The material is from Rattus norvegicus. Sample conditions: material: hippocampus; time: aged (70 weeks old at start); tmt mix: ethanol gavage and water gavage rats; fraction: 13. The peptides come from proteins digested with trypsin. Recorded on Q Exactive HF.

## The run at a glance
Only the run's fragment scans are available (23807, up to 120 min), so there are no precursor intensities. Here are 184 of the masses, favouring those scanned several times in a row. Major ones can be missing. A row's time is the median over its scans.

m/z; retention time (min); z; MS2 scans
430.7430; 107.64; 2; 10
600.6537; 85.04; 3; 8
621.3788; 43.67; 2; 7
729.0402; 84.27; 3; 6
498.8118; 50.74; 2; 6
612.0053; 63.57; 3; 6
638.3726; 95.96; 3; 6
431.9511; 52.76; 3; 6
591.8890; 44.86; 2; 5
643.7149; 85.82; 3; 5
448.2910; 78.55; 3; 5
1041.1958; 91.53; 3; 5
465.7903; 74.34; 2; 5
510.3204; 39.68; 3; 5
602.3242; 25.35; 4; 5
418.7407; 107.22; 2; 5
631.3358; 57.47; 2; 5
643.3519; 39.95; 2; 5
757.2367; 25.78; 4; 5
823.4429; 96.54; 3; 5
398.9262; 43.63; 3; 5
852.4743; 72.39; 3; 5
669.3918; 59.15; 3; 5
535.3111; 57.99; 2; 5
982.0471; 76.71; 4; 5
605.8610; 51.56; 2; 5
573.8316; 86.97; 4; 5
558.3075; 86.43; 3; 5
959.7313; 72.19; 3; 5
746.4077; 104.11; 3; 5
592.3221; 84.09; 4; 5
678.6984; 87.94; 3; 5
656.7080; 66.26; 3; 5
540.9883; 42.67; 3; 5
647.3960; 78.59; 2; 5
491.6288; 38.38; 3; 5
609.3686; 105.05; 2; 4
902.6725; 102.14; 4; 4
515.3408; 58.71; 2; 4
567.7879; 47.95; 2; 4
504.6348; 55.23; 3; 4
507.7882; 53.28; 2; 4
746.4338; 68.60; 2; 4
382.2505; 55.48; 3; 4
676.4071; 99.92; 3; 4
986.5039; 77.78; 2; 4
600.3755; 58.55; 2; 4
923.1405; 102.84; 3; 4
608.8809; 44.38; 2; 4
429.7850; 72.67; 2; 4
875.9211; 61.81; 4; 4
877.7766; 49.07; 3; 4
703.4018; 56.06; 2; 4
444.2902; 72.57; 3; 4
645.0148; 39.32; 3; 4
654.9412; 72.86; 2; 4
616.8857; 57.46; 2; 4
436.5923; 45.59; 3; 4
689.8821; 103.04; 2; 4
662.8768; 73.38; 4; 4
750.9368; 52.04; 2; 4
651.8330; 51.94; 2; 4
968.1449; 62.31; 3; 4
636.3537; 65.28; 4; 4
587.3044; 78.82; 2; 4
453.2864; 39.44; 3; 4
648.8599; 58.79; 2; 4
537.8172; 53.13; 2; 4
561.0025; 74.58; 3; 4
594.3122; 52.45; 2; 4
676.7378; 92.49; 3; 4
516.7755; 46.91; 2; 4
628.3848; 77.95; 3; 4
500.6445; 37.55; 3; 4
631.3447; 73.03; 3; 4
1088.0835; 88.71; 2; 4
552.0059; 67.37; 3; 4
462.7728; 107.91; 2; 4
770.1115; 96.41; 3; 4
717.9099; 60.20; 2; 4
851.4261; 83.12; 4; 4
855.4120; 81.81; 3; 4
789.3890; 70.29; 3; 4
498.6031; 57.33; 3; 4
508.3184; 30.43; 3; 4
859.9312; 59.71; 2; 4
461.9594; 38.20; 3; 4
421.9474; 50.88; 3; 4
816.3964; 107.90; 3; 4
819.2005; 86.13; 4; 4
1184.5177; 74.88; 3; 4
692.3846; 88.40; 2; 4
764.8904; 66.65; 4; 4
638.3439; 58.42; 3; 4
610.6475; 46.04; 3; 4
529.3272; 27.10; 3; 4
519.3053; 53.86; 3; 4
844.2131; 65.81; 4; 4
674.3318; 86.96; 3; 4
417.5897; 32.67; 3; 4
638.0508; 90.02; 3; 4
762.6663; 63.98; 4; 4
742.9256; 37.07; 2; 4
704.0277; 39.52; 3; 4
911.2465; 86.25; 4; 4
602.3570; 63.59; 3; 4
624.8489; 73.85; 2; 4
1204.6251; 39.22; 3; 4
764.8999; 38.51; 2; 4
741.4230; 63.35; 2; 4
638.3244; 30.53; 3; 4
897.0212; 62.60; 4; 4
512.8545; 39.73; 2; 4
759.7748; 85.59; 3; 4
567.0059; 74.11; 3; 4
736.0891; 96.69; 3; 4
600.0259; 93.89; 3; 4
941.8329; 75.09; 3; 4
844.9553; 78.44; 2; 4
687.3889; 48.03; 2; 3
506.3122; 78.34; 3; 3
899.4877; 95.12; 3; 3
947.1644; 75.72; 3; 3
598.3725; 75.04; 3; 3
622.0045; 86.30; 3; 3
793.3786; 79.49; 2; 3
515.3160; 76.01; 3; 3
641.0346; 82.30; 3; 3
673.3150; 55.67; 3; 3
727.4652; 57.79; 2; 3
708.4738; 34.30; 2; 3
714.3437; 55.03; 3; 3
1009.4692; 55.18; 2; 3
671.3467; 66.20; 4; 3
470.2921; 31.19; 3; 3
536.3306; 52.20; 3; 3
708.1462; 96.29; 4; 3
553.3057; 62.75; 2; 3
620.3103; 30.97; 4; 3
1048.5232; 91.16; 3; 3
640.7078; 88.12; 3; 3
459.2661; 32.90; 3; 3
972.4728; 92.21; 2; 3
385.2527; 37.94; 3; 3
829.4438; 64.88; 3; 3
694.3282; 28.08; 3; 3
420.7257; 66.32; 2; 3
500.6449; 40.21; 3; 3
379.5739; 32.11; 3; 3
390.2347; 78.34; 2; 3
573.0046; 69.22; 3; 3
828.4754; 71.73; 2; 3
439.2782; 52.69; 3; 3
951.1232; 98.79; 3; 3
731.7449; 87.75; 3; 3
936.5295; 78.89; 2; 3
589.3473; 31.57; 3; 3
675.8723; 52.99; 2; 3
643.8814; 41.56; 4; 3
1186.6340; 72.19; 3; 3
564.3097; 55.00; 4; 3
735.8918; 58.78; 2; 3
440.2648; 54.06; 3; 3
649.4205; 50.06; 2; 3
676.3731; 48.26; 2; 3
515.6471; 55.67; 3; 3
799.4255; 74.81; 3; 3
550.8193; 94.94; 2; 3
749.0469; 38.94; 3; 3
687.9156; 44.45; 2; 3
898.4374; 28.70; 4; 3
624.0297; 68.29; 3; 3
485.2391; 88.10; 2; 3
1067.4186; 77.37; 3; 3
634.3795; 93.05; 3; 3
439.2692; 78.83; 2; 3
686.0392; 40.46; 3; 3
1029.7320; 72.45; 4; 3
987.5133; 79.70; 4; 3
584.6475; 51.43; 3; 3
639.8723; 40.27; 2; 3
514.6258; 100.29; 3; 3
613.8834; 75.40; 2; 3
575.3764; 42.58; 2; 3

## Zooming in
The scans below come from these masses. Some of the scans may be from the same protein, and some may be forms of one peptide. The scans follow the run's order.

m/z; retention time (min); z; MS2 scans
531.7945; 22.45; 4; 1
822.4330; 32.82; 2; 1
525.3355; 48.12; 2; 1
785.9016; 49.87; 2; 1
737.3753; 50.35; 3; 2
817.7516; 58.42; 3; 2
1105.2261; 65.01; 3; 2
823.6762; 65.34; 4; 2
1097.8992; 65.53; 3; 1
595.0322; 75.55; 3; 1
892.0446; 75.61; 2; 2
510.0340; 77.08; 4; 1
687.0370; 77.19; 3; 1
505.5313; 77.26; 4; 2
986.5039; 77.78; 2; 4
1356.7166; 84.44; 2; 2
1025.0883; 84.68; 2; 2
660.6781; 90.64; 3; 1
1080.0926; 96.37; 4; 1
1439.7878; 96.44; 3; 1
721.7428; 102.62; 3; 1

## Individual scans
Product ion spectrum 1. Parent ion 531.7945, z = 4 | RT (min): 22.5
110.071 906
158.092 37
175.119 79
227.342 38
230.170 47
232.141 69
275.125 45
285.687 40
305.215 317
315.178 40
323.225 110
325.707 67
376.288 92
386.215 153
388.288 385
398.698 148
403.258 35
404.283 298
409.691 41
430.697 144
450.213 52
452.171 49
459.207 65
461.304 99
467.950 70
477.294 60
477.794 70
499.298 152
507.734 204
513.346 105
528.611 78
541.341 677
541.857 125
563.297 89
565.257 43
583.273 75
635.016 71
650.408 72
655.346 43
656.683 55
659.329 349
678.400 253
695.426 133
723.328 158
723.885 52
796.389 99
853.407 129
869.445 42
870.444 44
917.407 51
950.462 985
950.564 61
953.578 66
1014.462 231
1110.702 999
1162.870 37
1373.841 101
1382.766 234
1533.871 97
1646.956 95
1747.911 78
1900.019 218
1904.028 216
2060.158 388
Peak identities: 175.119 y1+, 232.141 y2+, 450.213 y4+, 563.297 y5+, 723.328 y6+, 430.697 y7++, 917.407 y8+, 459.207 y8++, 1014.462 y9+, 507.734 y9++, 723.885 y10++, 528.611 y11+++, 404.283 b1+, 541.341 b2+, 678.400 b3+, 1110.702 b4+, 403.258 b5+++, 467.950 b7+++, 158.092 y1-NH3+, 315.178 y3-CH4SO+, 386.215 y4-CH4SO+, 499.298 y5-CH4SO+, 659.329 y6-CH4SO+, 796.389 y7-CH4SO+, 398.698 y7-CH4SO++, 853.407 y8-CH4SO+, 950.462 y9-CH4SO+, 1382.766 y10-CH4SO+, 376.288 a1+, 513.346 a2+, 650.408 a3+, 275.125 internal-HH, 452.171 internal-PGHC(+57.02), 565.257 internal-PGHC(+57.02)I, 110.071 imm H, 305.215 cleaved tag
Possible sequences: {"(+304.21)-VHHK(+304.21)PGHC(+57.02)IAM(+15.99)GR": "secure"}
Protein: Cytosolic acyl coenzyme A thioester hydrolase (Acot7, Q64559)

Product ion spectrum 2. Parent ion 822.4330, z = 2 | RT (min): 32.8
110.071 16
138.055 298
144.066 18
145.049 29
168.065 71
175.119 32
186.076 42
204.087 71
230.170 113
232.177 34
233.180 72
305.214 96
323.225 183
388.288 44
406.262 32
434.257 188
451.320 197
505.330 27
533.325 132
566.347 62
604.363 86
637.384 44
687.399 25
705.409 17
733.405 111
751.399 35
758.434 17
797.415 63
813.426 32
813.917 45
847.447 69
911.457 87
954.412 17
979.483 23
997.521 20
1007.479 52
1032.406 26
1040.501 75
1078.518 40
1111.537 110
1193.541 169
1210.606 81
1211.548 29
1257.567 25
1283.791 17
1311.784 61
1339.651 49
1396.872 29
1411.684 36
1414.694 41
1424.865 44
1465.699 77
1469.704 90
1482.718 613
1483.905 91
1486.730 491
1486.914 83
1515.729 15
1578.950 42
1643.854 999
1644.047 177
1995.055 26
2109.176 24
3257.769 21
Peak identities: 451.320 y1+, 566.347 y2+, 637.384 y3+, 797.415 y4+, 911.457 y5+, 1040.501 y6+, 1111.537 y7+, 1210.606 y8+, 434.257 b1+, 533.325 b2+, 604.363 b3+, 733.405 b4+, 847.447 b5+, 1007.479 b6+, 1078.518 b7+, 1193.541 b8+, 406.262 a1+, 505.330 a2+, 705.409 a4+, 979.483 a6+, 813.426 parent-H2O++, 813.917 parent-NH3++, 1643.854 parent+, 305.214 cleaved tag
Possible sequences: {"(+304.21)-EVAENC(+57.02)ADK(+304.21)": "secure"}
Protein: LOC687208 protein (Vps37d, M0RC56)

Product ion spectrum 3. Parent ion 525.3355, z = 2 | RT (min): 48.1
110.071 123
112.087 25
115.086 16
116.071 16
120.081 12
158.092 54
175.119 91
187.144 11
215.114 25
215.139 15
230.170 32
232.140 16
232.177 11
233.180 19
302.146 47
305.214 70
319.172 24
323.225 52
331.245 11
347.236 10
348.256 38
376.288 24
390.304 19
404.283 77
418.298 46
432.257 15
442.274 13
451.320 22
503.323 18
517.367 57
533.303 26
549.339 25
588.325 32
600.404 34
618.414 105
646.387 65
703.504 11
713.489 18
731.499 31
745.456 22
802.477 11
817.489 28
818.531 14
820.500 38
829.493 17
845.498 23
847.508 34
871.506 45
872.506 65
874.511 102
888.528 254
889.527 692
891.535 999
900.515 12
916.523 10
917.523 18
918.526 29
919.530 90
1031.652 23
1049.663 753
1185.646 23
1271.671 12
Peak identities: 175.119 y1+, 232.140 y2+, 319.172 y3+, 432.257 y4+, 533.303 y5+, 646.387 y6+, 404.283 b1+, 517.367 b2+, 618.414 b3+, 731.499 b4+, 818.531 b5+, 158.092 y1-NH3+, 215.114 y2-NH3+, 302.146 y3-NH3+, 600.404 b3-H2O+, 713.489 b4-H2O+, 376.288 a1+, 703.504 a4+, 1049.663 parent+, 112.087 imm R-NH3, 305.214 cleaved tag
Possible sequences: {"(+304.21)-VITISGR": "secure"}
Protein: Cytosolic acyl coenzyme A thioester hydrolase (Acot7, Q64559)

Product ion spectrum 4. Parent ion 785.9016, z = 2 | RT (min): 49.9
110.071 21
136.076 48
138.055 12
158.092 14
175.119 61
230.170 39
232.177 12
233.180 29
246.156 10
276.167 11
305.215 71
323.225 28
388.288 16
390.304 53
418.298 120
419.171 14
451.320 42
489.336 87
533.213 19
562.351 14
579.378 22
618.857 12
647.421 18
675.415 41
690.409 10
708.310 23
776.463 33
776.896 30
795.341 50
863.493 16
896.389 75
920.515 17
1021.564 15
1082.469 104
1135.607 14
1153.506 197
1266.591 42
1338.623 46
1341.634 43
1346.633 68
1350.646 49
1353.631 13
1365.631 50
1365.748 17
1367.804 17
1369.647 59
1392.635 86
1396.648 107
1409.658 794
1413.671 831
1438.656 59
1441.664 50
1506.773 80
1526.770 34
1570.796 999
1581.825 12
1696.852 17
Peak identities: 175.119 y1+, 276.167 y2+, 708.310 y6+, 795.341 y7+, 896.389 y8+, 1082.469 y9+, 1153.506 y10+, 418.298 b1+, 489.336 b2+, 675.415 b3+, 776.463 b4+, 863.493 b5+, 920.515 b6+, 1021.564 b7+, 1135.607 b8+, 158.092 y1-NH3+, 419.171 y3-NH3+, 533.213 y4-NH3+, 390.304 a1+, 647.421 a3+, 776.896 parent-H2O++, 1570.796 parent+, 305.215 cleaved tag
Possible sequences: {"(+304.21)-LAWTSGTNC(+57.02)TR": "secure"}
Protein: Non-selective voltage-gated ion channel VDAC2 (Vdac2, P81155)

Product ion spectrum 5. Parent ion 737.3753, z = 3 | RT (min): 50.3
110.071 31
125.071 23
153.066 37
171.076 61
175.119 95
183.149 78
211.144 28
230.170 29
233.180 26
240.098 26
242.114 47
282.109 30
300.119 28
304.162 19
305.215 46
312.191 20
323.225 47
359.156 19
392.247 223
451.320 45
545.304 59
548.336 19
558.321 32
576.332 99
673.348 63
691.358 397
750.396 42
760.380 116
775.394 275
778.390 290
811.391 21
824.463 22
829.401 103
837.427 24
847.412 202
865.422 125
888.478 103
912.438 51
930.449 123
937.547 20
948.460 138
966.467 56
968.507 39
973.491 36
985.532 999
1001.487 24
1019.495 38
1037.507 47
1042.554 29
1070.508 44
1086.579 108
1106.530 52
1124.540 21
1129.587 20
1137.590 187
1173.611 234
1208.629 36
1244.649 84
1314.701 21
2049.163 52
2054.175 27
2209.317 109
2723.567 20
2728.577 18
Peak identities: 175.119 y1+, 304.162 y2+, 545.304 y4+, 775.394 y6+, 888.478 y7+, 985.532 y8+, 1086.579 y9+, 1173.611 y10+, 1244.649 y11+, 673.348 y12++, 760.380 y14++, 392.247 b1+, 576.332 b3+, 691.358 b4+, 778.390 b5+, 865.422 b6+, 966.467 b7+, 1037.507 b8+, 1124.540 b9+, 968.507 y8-NH3+, 558.321 b3-H2O+, 847.412 b6-H2O+, 948.460 b7-H2O+, 1019.495 b8-H2O+, 1106.530 b9-H2O+, 548.336 a3+, 750.396 a5+, 837.427 a6+, 183.149 internal-PI-CO, 211.144 internal-PI, 282.109 internal-PSD-H2O, 300.119 internal-PSD, 312.191 internal-TPI, 359.156 internal-TEQ, 305.215 cleaved tag
Possible sequences: {"(+304.21)-SPSDSSTASTPITEQIER": "secure"}
Protein: Drebrin (Dbn1, Q07266)

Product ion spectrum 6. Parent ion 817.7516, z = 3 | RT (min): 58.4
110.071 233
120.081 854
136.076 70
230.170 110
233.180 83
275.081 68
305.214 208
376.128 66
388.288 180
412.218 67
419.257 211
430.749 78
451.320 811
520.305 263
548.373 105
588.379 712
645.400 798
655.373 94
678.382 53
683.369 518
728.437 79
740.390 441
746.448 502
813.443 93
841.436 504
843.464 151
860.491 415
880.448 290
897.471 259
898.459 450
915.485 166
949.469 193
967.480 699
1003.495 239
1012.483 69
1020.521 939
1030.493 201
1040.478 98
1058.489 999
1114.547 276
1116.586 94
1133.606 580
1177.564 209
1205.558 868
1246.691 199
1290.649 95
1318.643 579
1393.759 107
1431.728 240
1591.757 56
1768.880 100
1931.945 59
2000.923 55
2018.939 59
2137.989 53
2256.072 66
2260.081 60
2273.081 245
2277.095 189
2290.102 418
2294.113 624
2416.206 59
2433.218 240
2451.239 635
Peak identities: 451.320 y1+, 588.379 y2+, 645.400 y3+, 746.448 y4+, 860.491 y5+, 430.749 y5++, 1020.521 y6+, 1133.606 y7+, 1246.691 y8+, 1393.759 y9+, 1768.880 y13+, 1931.945 y14+, 419.257 b1+, 520.305 b2+, 683.369 b3+, 740.390 b4+, 841.436 b5+, 898.459 b6+, 1058.489 b7+, 1205.558 b8+, 1318.643 b9+, 1431.728 b10+, 1591.757 b11+, 2000.923 b15+, 728.437 y4-H2O+, 843.464 y5-NH3+, 1003.495 y6-NH3+, 1116.586 y7-NH3+, 880.448 b6-H2O+, 1040.478 b7-H2O+, 655.373 a3+, 813.443 a5+, 1030.493 a7+, 1177.564 a8+, 1290.649 a9+, 2451.239 parent+, 275.081 internal-C(+57.02)N, 376.128 internal-C(+57.02)NT, 110.071 imm H, 120.081 imm F, 136.076 imm Y, 305.214 cleaved tag
Possible sequences: {"(+304.21)-NTYGTGC(+57.02)FLLC(+57.02)NTGHK(+304.21)": "secure"}
Protein: Glycerol kinase (Gk, Q63060)

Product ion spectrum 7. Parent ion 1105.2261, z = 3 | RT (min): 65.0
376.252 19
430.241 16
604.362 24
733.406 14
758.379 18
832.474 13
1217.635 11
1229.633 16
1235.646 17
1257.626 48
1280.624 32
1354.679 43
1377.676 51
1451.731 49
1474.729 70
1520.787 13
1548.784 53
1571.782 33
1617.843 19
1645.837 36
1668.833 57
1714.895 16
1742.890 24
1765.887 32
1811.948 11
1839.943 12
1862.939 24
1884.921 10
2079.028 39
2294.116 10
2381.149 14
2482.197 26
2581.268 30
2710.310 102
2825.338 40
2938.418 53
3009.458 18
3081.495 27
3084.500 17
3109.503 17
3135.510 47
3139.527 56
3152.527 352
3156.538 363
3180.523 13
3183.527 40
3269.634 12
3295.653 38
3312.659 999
Peak identities: none made
Possible sequences: unknown

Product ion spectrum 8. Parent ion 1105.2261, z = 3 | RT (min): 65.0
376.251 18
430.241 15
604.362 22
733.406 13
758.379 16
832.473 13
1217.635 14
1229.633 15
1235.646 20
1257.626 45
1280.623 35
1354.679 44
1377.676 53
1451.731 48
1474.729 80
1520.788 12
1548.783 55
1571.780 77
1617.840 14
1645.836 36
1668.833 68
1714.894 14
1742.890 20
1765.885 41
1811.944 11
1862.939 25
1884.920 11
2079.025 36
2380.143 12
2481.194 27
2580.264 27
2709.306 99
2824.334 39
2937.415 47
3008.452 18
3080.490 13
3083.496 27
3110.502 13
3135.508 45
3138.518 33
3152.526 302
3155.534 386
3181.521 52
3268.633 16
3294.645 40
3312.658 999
Peak identities: none made
Possible sequences: not identified

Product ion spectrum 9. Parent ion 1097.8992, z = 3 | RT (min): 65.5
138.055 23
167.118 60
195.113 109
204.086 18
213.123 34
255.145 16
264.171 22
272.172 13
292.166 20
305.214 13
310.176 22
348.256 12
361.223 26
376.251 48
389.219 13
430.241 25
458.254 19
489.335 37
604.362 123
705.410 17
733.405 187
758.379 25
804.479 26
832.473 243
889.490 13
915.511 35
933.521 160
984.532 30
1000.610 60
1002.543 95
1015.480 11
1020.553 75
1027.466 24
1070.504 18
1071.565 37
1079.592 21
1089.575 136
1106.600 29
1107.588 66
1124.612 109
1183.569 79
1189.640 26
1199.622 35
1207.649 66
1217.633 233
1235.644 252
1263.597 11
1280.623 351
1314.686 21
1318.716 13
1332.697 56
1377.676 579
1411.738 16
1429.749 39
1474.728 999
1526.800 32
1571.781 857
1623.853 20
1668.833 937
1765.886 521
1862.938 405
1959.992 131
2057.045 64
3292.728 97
Peak identities: 272.172 y2+, 430.241 y4+, 758.379 y7+, 1015.480 y9+, 1183.569 y11+, 1280.623 y12+, 1377.676 y13+, 1474.728 y14+, 1571.781 y15+, 1668.833 y16+, 1765.886 y17+, 1862.938 y18+, 1959.992 y19+, 2057.045 y20+, 376.251 b1+, 489.335 b2+, 604.362 b3+, 733.405 b4+, 832.473 b5+, 933.521 b6+, 1020.553 b7+, 1107.588 b8+, 1235.644 b9+, 1332.697 b10+, 1429.749 b11+, 1526.800 b12+, 1623.853 b13+, 255.145 y2-NH3+, 1263.597 y12-NH3+, 915.511 b6-H2O+, 1002.543 b7-H2O+, 1089.575 b8-H2O+, 1217.633 b9-H2O+, 1314.686 b10-H2O+, 1411.738 b11-H2O+, 348.256 a1+, 705.410 a4+, 804.479 a5+, 1079.592 a8+, 1207.649 a9+, 167.118 internal-PP-CO, 195.113 internal-PP, 292.166 internal-PPP, 389.219 internal-PPPP, 305.214 cleaved tag
Possible sequences: {"(+304.21)-ALDEVTSSQPPPPPPPPPPAQEAQESAPR": "secure"}
Protein: Drebrin (Dbn1, Q07266)

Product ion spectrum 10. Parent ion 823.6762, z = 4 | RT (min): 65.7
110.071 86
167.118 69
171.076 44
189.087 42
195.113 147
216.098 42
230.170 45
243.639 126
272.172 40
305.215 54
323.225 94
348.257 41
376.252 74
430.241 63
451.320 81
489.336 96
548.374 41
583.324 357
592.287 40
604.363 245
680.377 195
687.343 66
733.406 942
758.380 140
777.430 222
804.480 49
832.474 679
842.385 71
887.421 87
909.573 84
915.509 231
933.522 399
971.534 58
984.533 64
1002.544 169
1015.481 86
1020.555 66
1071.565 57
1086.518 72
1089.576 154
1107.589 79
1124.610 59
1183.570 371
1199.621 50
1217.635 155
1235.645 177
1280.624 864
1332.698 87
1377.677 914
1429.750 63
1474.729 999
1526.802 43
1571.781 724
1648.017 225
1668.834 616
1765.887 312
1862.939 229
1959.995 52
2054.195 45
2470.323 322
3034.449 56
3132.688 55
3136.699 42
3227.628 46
Same neutral mass as scan 9, at another charge and at about the same time. Recurring here: that scan's y12+, y13+, y14+, y15+, y16+, y17+, y18+ and y19+.
Peak identities: 272.172 y2+, 430.241 y4+, 687.343 y6+, 758.380 y7+, 887.421 y8+, 1015.481 y9+, 1086.518 y10+, 1183.570 y11+, 592.287 y11++, 1280.624 y12+, 1377.677 y13+, 1474.729 y14+, 1571.781 y15+, 1668.834 y16+, 1765.887 y17+, 1862.939 y18+, 1959.995 y19+, 376.252 b1+, 489.336 b2+, 604.363 b3+, 733.406 b4+, 832.474 b5+, 933.522 b6+, 1020.555 b7+, 1107.589 b8+, 1235.645 b9+, 1332.698 b10+, 1429.750 b11+, 1526.802 b12+, 915.509 b6-H2O+, 1002.544 b7-H2O+, 1089.576 b8-H2O+, 1217.635 b9-H2O+, 348.257 a1+, 804.480 a5+, 167.118 internal-PP-CO, 171.076 internal-TS-H2O, 189.087 internal-TS, 195.113 internal-PP, 216.098 internal-SQ, 583.324 internal-PPPPPP, 305.215 cleaved tag
Possible sequences: {"(+304.21)-ALDEVTSSQPPPPPPPPPPAQEAQESAPR": "secure"}
Protein: Drebrin (Dbn1, Q07266)

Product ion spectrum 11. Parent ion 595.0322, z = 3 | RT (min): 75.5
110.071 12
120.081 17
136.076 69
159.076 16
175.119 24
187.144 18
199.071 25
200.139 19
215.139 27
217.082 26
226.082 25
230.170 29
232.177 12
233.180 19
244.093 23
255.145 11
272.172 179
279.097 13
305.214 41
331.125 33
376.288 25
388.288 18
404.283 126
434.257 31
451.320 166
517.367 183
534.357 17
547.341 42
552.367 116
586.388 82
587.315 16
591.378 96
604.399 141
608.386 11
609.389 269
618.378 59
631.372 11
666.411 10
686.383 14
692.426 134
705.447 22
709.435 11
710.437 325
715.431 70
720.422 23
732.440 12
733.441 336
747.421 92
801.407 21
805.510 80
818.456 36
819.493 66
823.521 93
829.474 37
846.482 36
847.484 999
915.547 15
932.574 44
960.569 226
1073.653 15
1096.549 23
Peak identities: 451.320 y1+, 552.367 y2+, 609.389 y3+, 710.437 y4+, 823.521 y5+, 404.283 b1+, 517.367 b2+, 604.399 b3+, 733.441 b4+, 847.484 b5+, 960.569 b6+, 1073.653 b7+, 534.357 y2-H2O+, 591.378 y3-H2O+, 692.426 y4-H2O+, 805.510 y5-H2O+, 586.388 b3-H2O+, 715.431 b4-H2O+, 829.474 b5-H2O+, 376.288 a1+, 705.447 a4+, 819.493 a5+, 932.574 a6+, 159.076 internal-TG, 187.144 internal-LT-CO, 199.071 internal-SE-H2O, 215.139 internal-LT, 217.082 internal-SE, 226.082 internal-EN-H2O, 244.093 internal-EN, 331.125 internal-SEN, 305.214 cleaved tag
Possible sequences: {"(+304.21)-VLSENILTGTK(+304.21)": "secure"}
Protein: Cytosolic acyl coenzyme A thioester hydrolase (Acot7, Q64559)

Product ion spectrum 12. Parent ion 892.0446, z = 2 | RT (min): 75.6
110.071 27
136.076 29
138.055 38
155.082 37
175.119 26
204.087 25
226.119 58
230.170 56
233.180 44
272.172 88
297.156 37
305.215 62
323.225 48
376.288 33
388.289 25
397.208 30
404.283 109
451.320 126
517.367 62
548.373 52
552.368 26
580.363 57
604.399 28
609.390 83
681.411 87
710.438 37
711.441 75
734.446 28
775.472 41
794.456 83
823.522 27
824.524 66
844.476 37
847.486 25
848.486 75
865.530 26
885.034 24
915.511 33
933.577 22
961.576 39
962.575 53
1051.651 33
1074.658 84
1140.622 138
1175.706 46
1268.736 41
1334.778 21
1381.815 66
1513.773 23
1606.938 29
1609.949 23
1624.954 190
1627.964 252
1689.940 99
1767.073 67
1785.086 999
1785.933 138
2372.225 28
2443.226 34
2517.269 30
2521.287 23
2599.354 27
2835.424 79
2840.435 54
The same neutral mass as scan 11, in a different charge state and at about the same time. Recurring here: that scan's b2+, b3+, b5+, y1+, y2+, y3+, y4+ and y5+.
Peak identities: 451.320 y1+, 552.368 y2+, 609.390 y3+, 710.438 y4+, 823.522 y5+, 404.283 b1+, 517.367 b2+, 604.399 b3+, 847.486 b5+, 376.288 a1+, 305.215 cleaved tag
Possible sequences: {"(+304.21)-VLSENILTGTK(+304.21)": "probable"}
Protein: Cytosolic acyl coenzyme A thioester hydrolase (Acot7, Q64559)

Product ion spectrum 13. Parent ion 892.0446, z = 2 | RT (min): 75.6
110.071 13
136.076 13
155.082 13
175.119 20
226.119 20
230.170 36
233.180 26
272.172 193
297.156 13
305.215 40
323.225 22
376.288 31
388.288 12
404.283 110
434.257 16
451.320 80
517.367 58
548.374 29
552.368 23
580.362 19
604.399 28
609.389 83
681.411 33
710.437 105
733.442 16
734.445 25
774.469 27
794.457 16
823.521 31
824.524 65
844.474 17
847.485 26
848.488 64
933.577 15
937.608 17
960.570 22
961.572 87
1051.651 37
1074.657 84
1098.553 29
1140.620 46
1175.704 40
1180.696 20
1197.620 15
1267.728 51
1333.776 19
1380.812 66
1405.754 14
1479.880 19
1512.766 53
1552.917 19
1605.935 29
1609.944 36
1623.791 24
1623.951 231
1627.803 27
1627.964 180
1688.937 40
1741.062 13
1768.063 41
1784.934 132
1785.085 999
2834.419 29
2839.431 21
The same precursor as scan 12 and at about the same time. Recurring here: scan 12's b2+, b3+, b5+, y1+, y2+, y3+, y4+ and y5+.
Peak identities: 451.320 y1+, 552.368 y2+, 609.389 y3+, 710.437 y4+, 823.521 y5+, 404.283 b1+, 517.367 b2+, 604.399 b3+, 733.442 b4+, 847.485 b5+, 960.570 b6+, 376.288 a1+, 305.215 cleaved tag
Possible sequences: {"(+304.21)-VLSENILTGTK(+304.21)": "secure"}
Protein: Cytosolic acyl coenzyme A thioester hydrolase (Acot7, Q64559)

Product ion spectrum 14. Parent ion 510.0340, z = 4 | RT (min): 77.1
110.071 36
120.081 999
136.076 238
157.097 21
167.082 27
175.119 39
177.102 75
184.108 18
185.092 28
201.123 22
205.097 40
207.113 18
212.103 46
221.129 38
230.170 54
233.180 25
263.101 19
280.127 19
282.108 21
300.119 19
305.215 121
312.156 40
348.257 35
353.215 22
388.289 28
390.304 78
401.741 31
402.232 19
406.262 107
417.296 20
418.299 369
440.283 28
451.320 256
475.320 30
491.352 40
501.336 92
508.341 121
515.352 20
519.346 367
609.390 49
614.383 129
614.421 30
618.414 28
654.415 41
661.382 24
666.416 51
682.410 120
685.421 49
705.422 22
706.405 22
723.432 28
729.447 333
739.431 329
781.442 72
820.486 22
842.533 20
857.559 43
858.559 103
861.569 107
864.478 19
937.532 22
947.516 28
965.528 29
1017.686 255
Peak identities: 451.320 y1+, 508.341 y2+, 609.390 y3+, 723.432 y4+, 820.486 y5+, 418.299 b1+, 519.346 b2+, 666.416 b3+, 781.442 b4+, 705.422 y4-H2O+, 706.405 y4-NH3+, 353.215 y4-H2O++, 401.741 y5-H2O++, 402.232 y5-NH3++, 501.336 b2-H2O+, 864.478 b5-H2O+, 965.528 b6-H2O+, 390.304 a1+, 491.352 a2+, 157.097 internal-SP-CO, 167.082 internal-SP-H2O, 184.108 internal-PN-CO, 185.092 internal-SP, 212.103 internal-PN, 263.101 internal-FD, 120.081 imm F, 305.215 cleaved tag
Possible sequences: {"(+304.21)-LTFDTTFSPNTGK(+304.21)": "secure"}
Protein: Non-selective voltage-gated ion channel VDAC2 (Vdac2, P81155)

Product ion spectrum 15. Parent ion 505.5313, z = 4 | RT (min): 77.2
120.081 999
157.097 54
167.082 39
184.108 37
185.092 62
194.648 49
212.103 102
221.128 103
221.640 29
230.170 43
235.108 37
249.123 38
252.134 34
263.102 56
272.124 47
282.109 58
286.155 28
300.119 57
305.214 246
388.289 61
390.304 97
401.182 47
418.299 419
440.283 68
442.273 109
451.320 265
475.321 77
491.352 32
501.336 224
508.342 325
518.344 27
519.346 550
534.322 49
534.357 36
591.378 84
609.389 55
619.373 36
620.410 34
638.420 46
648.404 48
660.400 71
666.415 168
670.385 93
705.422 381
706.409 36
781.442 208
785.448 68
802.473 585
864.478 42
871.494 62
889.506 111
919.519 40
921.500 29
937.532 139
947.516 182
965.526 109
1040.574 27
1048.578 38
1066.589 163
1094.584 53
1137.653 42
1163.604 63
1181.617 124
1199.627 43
Peak identities: 451.320 y1+, 508.342 y2+, 609.389 y3+, 418.299 b1+, 519.346 b2+, 666.415 b3+, 781.442 b4+, 864.478 b5+, 965.526 b6+, 1199.627 b8+, 591.378 y3-H2O+, 705.422 y4-H2O+, 706.409 y4-NH3+, 802.473 y5-H2O+, 889.506 y6-H2O+, 501.336 b2-H2O+, 648.404 b3-H2O+, 947.516 b6-H2O+, 1094.584 b7-H2O+, 1181.617 b8-H2O+, 390.304 a1+, 491.352 a2+, 638.420 a3+, 937.532 a6+, 157.097 internal-T(-18.01)T-CO, 167.082 internal-T(-18.01)T-H2O, 184.108 internal-PN-CO, 185.092 internal-T(-18.01)T, 212.103 internal-PN, 221.128 internal-TF-CO, 235.108 internal-FS, 249.123 internal-TF, 263.102 internal-FD, 282.109 internal-DT(-18.01)T-H2O, 300.119 internal-DT(-18.01)T, 120.081 imm F, 305.214 cleaved tag
Possible sequences: {"(+304.21)-LTFDT(-18.01)TFSPNTGK(+304.21)": "uncertain", "(+304.21)-LTFDTT(-18.01)FSPNTGK(+304.21)": "outside chance", "(+304.21)-LTFDTTFSPNT(-18.01)GK(+304.21)": "outside chance"}
Protein: Non-selective voltage-gated ion channel VDAC2 (Vdac2, P81155)

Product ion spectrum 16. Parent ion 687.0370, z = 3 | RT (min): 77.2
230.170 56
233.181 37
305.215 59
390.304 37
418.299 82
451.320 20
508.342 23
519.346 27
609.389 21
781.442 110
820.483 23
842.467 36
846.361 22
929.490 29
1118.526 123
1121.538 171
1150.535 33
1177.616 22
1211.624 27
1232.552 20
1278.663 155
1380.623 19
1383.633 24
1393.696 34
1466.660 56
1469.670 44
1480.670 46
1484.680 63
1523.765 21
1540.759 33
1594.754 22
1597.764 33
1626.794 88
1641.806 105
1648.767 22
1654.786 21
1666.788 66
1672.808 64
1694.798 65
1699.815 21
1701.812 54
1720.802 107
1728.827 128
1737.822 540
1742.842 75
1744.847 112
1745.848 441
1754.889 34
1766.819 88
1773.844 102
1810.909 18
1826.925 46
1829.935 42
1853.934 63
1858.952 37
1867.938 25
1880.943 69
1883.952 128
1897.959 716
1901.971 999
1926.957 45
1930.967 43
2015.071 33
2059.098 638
Peak identities: none made
Possible sequences: not identified

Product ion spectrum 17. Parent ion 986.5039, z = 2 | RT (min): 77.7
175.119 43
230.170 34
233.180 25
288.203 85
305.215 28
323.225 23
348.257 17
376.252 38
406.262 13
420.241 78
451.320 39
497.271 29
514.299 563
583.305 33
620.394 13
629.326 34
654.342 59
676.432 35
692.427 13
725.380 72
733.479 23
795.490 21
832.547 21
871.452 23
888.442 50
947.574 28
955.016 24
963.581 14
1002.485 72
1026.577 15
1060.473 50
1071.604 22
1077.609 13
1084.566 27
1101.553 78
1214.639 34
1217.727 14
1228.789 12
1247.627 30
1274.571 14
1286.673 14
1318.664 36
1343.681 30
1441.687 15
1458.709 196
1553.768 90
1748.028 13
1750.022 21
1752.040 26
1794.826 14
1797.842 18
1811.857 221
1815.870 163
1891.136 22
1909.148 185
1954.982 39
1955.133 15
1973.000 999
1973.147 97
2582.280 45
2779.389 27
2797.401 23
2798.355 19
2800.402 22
Peak identities: 175.119 y1+, 288.203 y2+, 514.299 y4+, 629.326 y5+, 871.452 y7+, 1084.566 y9+, 1247.627 y10+, 1318.664 y11+, 420.241 b1+, 583.305 b2+, 654.342 b3+, 725.380 b4+, 888.442 b5+, 1002.485 b6+, 1101.553 b7+, 1214.639 b8+, 1343.681 b9+, 1458.709 b10+, 497.271 y4-NH3+, 1441.687 b10-NH3+, 305.215 cleaved tag
Possible sequences: {"(+304.21)-DYAAYNVLEDPELR": "secure"}
Protein: Glutaredoxin-related protein 5, mitochondrial (Glrx5, D4ADD7)

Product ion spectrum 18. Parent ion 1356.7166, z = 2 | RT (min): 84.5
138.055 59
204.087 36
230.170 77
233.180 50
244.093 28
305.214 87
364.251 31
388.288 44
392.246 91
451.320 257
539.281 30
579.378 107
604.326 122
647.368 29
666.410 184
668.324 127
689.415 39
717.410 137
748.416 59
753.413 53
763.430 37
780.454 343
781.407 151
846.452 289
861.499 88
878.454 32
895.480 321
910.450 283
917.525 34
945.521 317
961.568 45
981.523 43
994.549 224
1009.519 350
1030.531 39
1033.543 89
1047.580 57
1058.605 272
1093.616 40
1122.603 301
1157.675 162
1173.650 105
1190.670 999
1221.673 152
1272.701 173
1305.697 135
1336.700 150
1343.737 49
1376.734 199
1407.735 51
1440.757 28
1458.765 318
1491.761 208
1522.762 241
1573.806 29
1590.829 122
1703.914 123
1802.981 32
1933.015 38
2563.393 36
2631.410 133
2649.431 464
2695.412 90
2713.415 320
Peak identities: 451.320 y1+, 579.378 y2+, 666.410 y3+, 780.454 y4+, 895.480 y5+, 994.549 y6+, 1093.616 y7+, 1190.670 y8+, 1305.697 y9+, 1376.734 y10+, 1491.761 y11+, 1590.829 y12+, 1703.914 y13+, 1802.981 y14+, 392.246 b1+, 539.281 b2+, 668.324 b3+, 781.407 b4+, 910.450 b5+, 1009.519 b6+, 1122.603 b7+, 1221.673 b8+, 1336.700 b9+, 1407.735 b10+, 1522.762 b11+, 763.430 y4-NH3+, 878.454 y5-NH3+, 1173.650 y8-NH3+, 1573.806 y12-NH3+, 604.326 b3-CH4SO+, 717.410 b4-CH4SO+, 846.452 b5-CH4SO+, 945.521 b6-CH4SO+, 1058.605 b7-CH4SO+, 1157.675 b8-CH4SO+, 1272.701 b9-CH4SO+, 1343.737 b10-CH4SO+, 1458.765 b11-CH4SO+, 364.251 a1+, 753.413 a4+, 981.523 a6+, 305.214 cleaved tag
Possible sequences: {"(+304.21)-SM(+15.99)EIEVLVDADPVVDNSQK(+304.21)": "secure"}
Protein: Cytosolic acyl coenzyme A thioester hydrolase (Acot7, Q64559)

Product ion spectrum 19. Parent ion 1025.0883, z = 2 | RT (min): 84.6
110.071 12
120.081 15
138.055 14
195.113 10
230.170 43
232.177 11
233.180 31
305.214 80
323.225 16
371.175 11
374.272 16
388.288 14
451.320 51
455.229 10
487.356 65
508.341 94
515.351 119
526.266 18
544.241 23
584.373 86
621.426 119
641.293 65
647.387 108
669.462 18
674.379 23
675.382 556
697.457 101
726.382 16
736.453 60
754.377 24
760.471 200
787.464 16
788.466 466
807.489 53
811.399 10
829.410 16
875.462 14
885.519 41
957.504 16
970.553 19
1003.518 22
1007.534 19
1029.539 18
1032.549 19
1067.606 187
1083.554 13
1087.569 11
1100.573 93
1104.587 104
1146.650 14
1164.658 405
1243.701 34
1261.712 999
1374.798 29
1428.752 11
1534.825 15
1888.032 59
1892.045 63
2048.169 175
Peak identities: 451.320 y1+, 508.341 y2+, 621.426 y3+, 736.453 y4+, 807.489 y5+, 970.553 y6+, 1067.606 y7+, 1164.658 y8+, 1261.712 y9+, 1374.798 y10+, 1534.825 y11+, 515.351 b2+, 675.382 b3+, 788.466 b4+, 885.519 b5+, 1428.752 b10+, 1146.650 y8-H2O+, 1243.701 y9-H2O+, 374.272 a1+, 487.356 a2+, 647.387 a3+, 760.471 a4+, 195.113 internal-PP, 371.175 internal-C(+57.02)IP, 455.229 internal-PPPY, 526.266 internal-PPPYA, 544.241 internal-PPYAD, 641.293 internal-PPPYAD, 305.214 cleaved tag
Possible sequences: {"(+304.21)-PIC(+57.02)IPPPYADLGK(+304.21)": "secure"}
Protein: Non-selective voltage-gated ion channel VDAC2 (Vdac2, P81155)

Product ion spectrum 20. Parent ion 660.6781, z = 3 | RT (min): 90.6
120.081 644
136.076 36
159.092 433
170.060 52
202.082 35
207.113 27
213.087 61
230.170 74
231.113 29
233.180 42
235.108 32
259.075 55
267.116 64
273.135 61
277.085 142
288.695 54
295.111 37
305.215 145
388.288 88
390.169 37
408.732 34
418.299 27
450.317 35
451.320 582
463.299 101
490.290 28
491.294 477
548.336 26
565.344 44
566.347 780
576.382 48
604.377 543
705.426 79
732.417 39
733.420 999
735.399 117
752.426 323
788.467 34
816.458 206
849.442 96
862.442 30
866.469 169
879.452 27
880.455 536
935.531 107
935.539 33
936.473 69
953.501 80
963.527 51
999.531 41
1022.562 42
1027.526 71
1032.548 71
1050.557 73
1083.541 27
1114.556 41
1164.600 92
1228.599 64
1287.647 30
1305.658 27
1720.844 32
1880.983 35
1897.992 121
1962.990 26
Peak identities: 451.320 y1+, 566.347 y2+, 752.426 y3+, 866.469 y4+, 953.501 y5+, 491.294 b1+, 604.377 b2+, 733.420 b3+, 880.455 b4+, 1027.526 b5+, 1114.556 b6+, 1228.599 b7+, 548.336 y2-H2O+, 735.399 y3-NH3+, 849.442 y4-NH3+, 936.473 y5-NH3+, 1083.541 y6-NH3+, 816.458 b4-CH4SO+, 862.442 b4-H2O+, 963.527 b5-CH4SO+, 1050.557 b6-CH4SO+, 1164.600 b7-CH4SO+, 463.299 a1+, 576.382 a2+, 705.426 a3+, 999.531 a5+, 202.082 internal-SN, 207.113 internal-FS-CO, 235.108 internal-FS, 259.075 internal-EM(+15.99)-H2O, 267.116 internal-M(+15.99)F-CO, 277.085 internal-EM(+15.99), 295.111 internal-M(+15.99)F, 390.169 internal-LEM(+15.99), 120.081 imm F, 159.092 imm W, 305.215 cleaved tag
Possible sequences: {"(+304.21)-WLEM(+15.99)FSNWDK(+304.21)": "secure"}
Protein: TBC1 domain family, member 10b (Predicted) (Tbc1d10b, A6I9M3)

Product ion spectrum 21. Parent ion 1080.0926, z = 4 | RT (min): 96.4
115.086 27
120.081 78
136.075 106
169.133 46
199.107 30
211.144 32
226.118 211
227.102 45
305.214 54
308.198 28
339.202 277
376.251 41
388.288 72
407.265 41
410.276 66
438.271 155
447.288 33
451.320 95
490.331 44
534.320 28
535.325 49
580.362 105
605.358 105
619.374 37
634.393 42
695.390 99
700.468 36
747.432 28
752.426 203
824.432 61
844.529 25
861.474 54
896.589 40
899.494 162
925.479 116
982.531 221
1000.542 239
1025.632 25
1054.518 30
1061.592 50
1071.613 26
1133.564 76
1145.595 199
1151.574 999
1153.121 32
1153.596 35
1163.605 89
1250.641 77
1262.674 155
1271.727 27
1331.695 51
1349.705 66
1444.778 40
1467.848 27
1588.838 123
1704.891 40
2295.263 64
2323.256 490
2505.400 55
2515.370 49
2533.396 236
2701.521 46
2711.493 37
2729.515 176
Peak identities: 451.320 y1+, 580.362 y2+, 695.390 y3+, 824.432 y4+, 925.479 y5+, 1054.518 y6+, 1151.574 y7+, 1250.641 y8+, 1588.838 y11+, 376.251 b1+, 447.288 b2+, 534.320 b3+, 605.358 b4+, 752.426 b5+, 899.494 b6+, 1000.542 b7+, 1163.605 b8+, 1262.674 b9+, 1349.705 b10+, 1704.891 b13+, 2323.256 b16+, 2533.396 b18+, 2729.515 b20+, 1133.564 y7-H2O+, 982.531 b7-H2O+, 1145.595 b8-H2O+, 1331.695 b10-H2O+, 1444.778 b11-H2O+, 1153.121 b16-H2O++, 2515.370 b18-H2O+, 2711.493 b20-H2O+, 2295.263 a16+, 2505.400 a18+, 2701.521 a20+, 199.107 internal-PE-CO, 211.144 internal-PL, 226.118 internal-PQ, 227.102 internal-PE, 308.198 internal-PLP, 339.202 internal-PQL, 407.265 internal-PLPV, 438.271 internal-VPQL, 490.331 internal-GK(+304.21), 535.325 internal-PVPQL, 619.374 internal-EGK(+304.21), 634.393 internal-PVPQLV, 700.468 internal-GK(+304.21)PL, 747.432 internal-QEGK(+304.21), 120.081 imm F, 136.075 imm Y, 305.214 cleaved tag
Possible sequences: {"(+304.21)-AASAFFTYVSLNQEGK(+304.21)PLPVPQLVPETEDEK(+304.21)": "secure"}
Protein: Cytosolic acyl coenzyme A thioester hydrolase (Acot7, Q64559)

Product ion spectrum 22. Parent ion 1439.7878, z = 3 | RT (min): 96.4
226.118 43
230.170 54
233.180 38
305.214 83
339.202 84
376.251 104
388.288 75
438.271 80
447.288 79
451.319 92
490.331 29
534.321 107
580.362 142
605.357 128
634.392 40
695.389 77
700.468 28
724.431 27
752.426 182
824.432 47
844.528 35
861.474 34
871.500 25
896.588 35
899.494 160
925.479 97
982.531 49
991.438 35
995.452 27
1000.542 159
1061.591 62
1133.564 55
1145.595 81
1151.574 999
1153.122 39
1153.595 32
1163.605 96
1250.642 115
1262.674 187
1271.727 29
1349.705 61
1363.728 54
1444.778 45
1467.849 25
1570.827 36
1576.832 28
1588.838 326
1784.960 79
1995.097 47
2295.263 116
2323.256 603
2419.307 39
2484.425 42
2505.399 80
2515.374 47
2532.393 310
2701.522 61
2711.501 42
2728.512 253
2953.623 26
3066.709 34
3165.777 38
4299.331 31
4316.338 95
Same neutral mass as scan 21, at another charge and at about the same time. Shared peaks include scan 21's y1+, y2+, y3+, y4+, y5+, y7+, y8+ and y11+.
Peak identities: 451.319 y1+, 580.362 y2+, 695.389 y3+, 824.432 y4+, 925.479 y5+, 1151.574 y7+, 1250.642 y8+, 1363.728 y9+, 1588.838 y11+, 1784.960 y13+, 1995.097 y15+, 2484.425 y17+, 376.251 b1+, 447.288 b2+, 534.321 b3+, 605.357 b4+, 752.426 b5+, 899.494 b6+, 1000.542 b7+, 1163.605 b8+, 1262.674 b9+, 1349.705 b10+, 1576.832 b12+, 2323.256 b16+, 1133.564 y7-H2O+, 1570.827 y11-H2O+, 982.531 b7-H2O+, 1145.595 b8-H2O+, 1444.778 b11-H2O+, 1153.122 b16-H2O++, 2515.374 b18-H2O+, 2711.501 b20-H2O+, 724.431 a5+, 871.500 a6+, 2295.263 a16+, 226.118 internal-PQ, 339.202 internal-PQL, 438.271 internal-VPQL, 490.331 internal-GK(+304.21), 634.392 internal-PVPQLV, 700.468 internal-GK(+304.21)PL, 305.214 cleaved tag
Possible sequences: {"(+304.21)-AASAFFTYVSLNQEGK(+304.21)PLPVPQLVPETEDEK(+304.21)": "secure"}
Protein: Cytosolic acyl coenzyme A thioester hydrolase (Acot7, Q64559)

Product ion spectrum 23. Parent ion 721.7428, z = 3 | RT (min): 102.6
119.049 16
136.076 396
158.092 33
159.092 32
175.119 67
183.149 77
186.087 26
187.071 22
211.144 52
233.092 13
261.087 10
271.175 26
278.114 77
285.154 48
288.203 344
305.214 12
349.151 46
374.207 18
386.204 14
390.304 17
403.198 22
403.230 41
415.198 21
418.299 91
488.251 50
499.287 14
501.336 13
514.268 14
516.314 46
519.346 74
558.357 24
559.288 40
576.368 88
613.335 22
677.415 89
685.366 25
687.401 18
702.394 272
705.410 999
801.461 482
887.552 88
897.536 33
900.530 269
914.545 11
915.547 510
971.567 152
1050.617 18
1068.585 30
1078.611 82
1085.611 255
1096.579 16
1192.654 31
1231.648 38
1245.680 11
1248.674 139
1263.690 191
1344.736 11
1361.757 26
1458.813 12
Peak identities: 175.119 y1+, 288.203 y2+, 403.230 y3+, 516.314 y4+, 702.394 y5+, 801.461 y6+, 900.530 y7+, 971.567 y8+, 1085.611 y9+, 1248.674 y10+, 1361.757 y11+, 1458.813 y12+, 418.299 b1+, 519.346 b2+, 576.368 b3+, 705.410 b4+, 915.547 b6+, 1078.611 b7+, 1192.654 b8+, 1263.690 b9+, 158.092 y1-NH3+, 271.175 y2-NH3+, 386.204 y3-NH3+, 499.287 y4-NH3+, 685.366 y5-NH3+, 1068.585 y9-NH3+, 1231.648 y10-NH3+, 501.336 b2-H2O+, 558.357 b3-H2O+, 687.401 b4-H2O+, 897.536 b6-H2O+, 1245.680 b9-H2O+, 390.304 a1+, 677.415 a4+, 887.552 a6+, 1050.617 a7+, 183.149 internal-PL-CO, 186.087 internal-NA, 187.071 internal-GE, 211.144 internal-PL, 278.114 internal-YN, 285.154 internal-NAV, 349.151 internal-YNA, 374.207 internal-PLY, 415.198 internal-WLD, 488.251 internal-PLYN, 514.268 internal-VWLD, 559.288 internal-PLYNA, 136.076 imm Y, 159.092 imm W, 305.214 cleaved tag
Possible sequences: {"(+304.21)-LTGEPLYNAVVWLDLR": "secure"}
Protein: Glycerol kinase (Gk, Q63060)

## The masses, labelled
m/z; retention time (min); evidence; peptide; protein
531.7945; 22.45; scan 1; (+304.21)-VHHK(+304.21)PGHC(+57.02)IAM(+15.99)GR; Acot7
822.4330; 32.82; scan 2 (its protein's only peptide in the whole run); (+304.21)-EVAENC(+57.02)ADK(+304.21); Vps37d (rests on one peptide)
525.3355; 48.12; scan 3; (+304.21)-VITISGR; Acot7
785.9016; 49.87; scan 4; (+304.21)-LAWTSGTNC(+57.02)TR; Vdac2
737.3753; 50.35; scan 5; (+304.21)-SPSDSSTASTPITEQIER; Dbn1
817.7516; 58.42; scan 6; (+304.21)-NTYGTGC(+57.02)FLLC(+57.02)NTGHK(+304.21); Gk
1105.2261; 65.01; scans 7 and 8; unknown; -
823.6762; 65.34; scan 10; (+304.21)-ALDEVTSSQPPPPPPPPPPAQEAQESAPR; Dbn1
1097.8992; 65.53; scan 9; (+304.21)-ALDEVTSSQPPPPPPPPPPAQEAQESAPR; Dbn1
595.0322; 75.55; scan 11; (+304.21)-VLSENILTGTK(+304.21); Acot7
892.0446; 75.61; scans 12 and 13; (+304.21)-VLSENILTGTK(+304.21); Acot7
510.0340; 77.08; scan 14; (+304.21)-LTFDTTFSPNTGK(+304.21); Vdac2
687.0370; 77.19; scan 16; unknown; -
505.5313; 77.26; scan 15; (+304.21)-LTFDT(-18.01)TFSPNTGK(+304.21) (site uncertain); Vdac2
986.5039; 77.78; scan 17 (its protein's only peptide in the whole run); (+304.21)-DYAAYNVLEDPELR; Glrx5 (rests on one peptide)
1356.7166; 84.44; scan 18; (+304.21)-SM(+15.99)EIEVLVDADPVVDNSQK(+304.21); Acot7
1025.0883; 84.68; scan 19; (+304.21)-PIC(+57.02)IPPPYADLGK(+304.21); Vdac2
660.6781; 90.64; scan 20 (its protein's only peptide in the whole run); (+304.21)-WLEM(+15.99)FSNWDK(+304.21); Tbc1d10b (rests on one peptide)
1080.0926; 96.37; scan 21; (+304.21)-AASAFFTYVSLNQEGK(+304.21)PLPVPQLVPETEDEK(+304.21); Acot7
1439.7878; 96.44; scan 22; (+304.21)-AASAFFTYVSLNQEGK(+304.21)PLPVPQLVPETEDEK(+304.21); Acot7
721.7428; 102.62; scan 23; (+304.21)-LTGEPLYNAVVWLDLR; Gk

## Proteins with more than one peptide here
- Scans 1, 3, 11, 12, 13, 18, 21 and 22: 5 peptides of Cytosolic acyl coenzyme A thioester hydrolase (Acot7, Q64559). These scans cover residues 47-59, 143-153, 290-296, 304-322 and 326-356 of its 381 residues.
- Scans 4, 14, 15 and 19: 3 peptides of Non-selective voltage-gated ion channel VDAC2 (Vdac2, P81155). These scans cover residues 12-24, 109-121 and 220-230 of its 295 residues.
- Scans 5, 9 and 10: 2 peptides of Drebrin (Dbn1, Q07266). These scans cover residues 383-429 of its 707 residues.
- Scans 6 and 23: 2 peptides of Glycerol kinase (Gk, Q63060). These scans cover residues 103-118 and 283-298 of its 559 residues.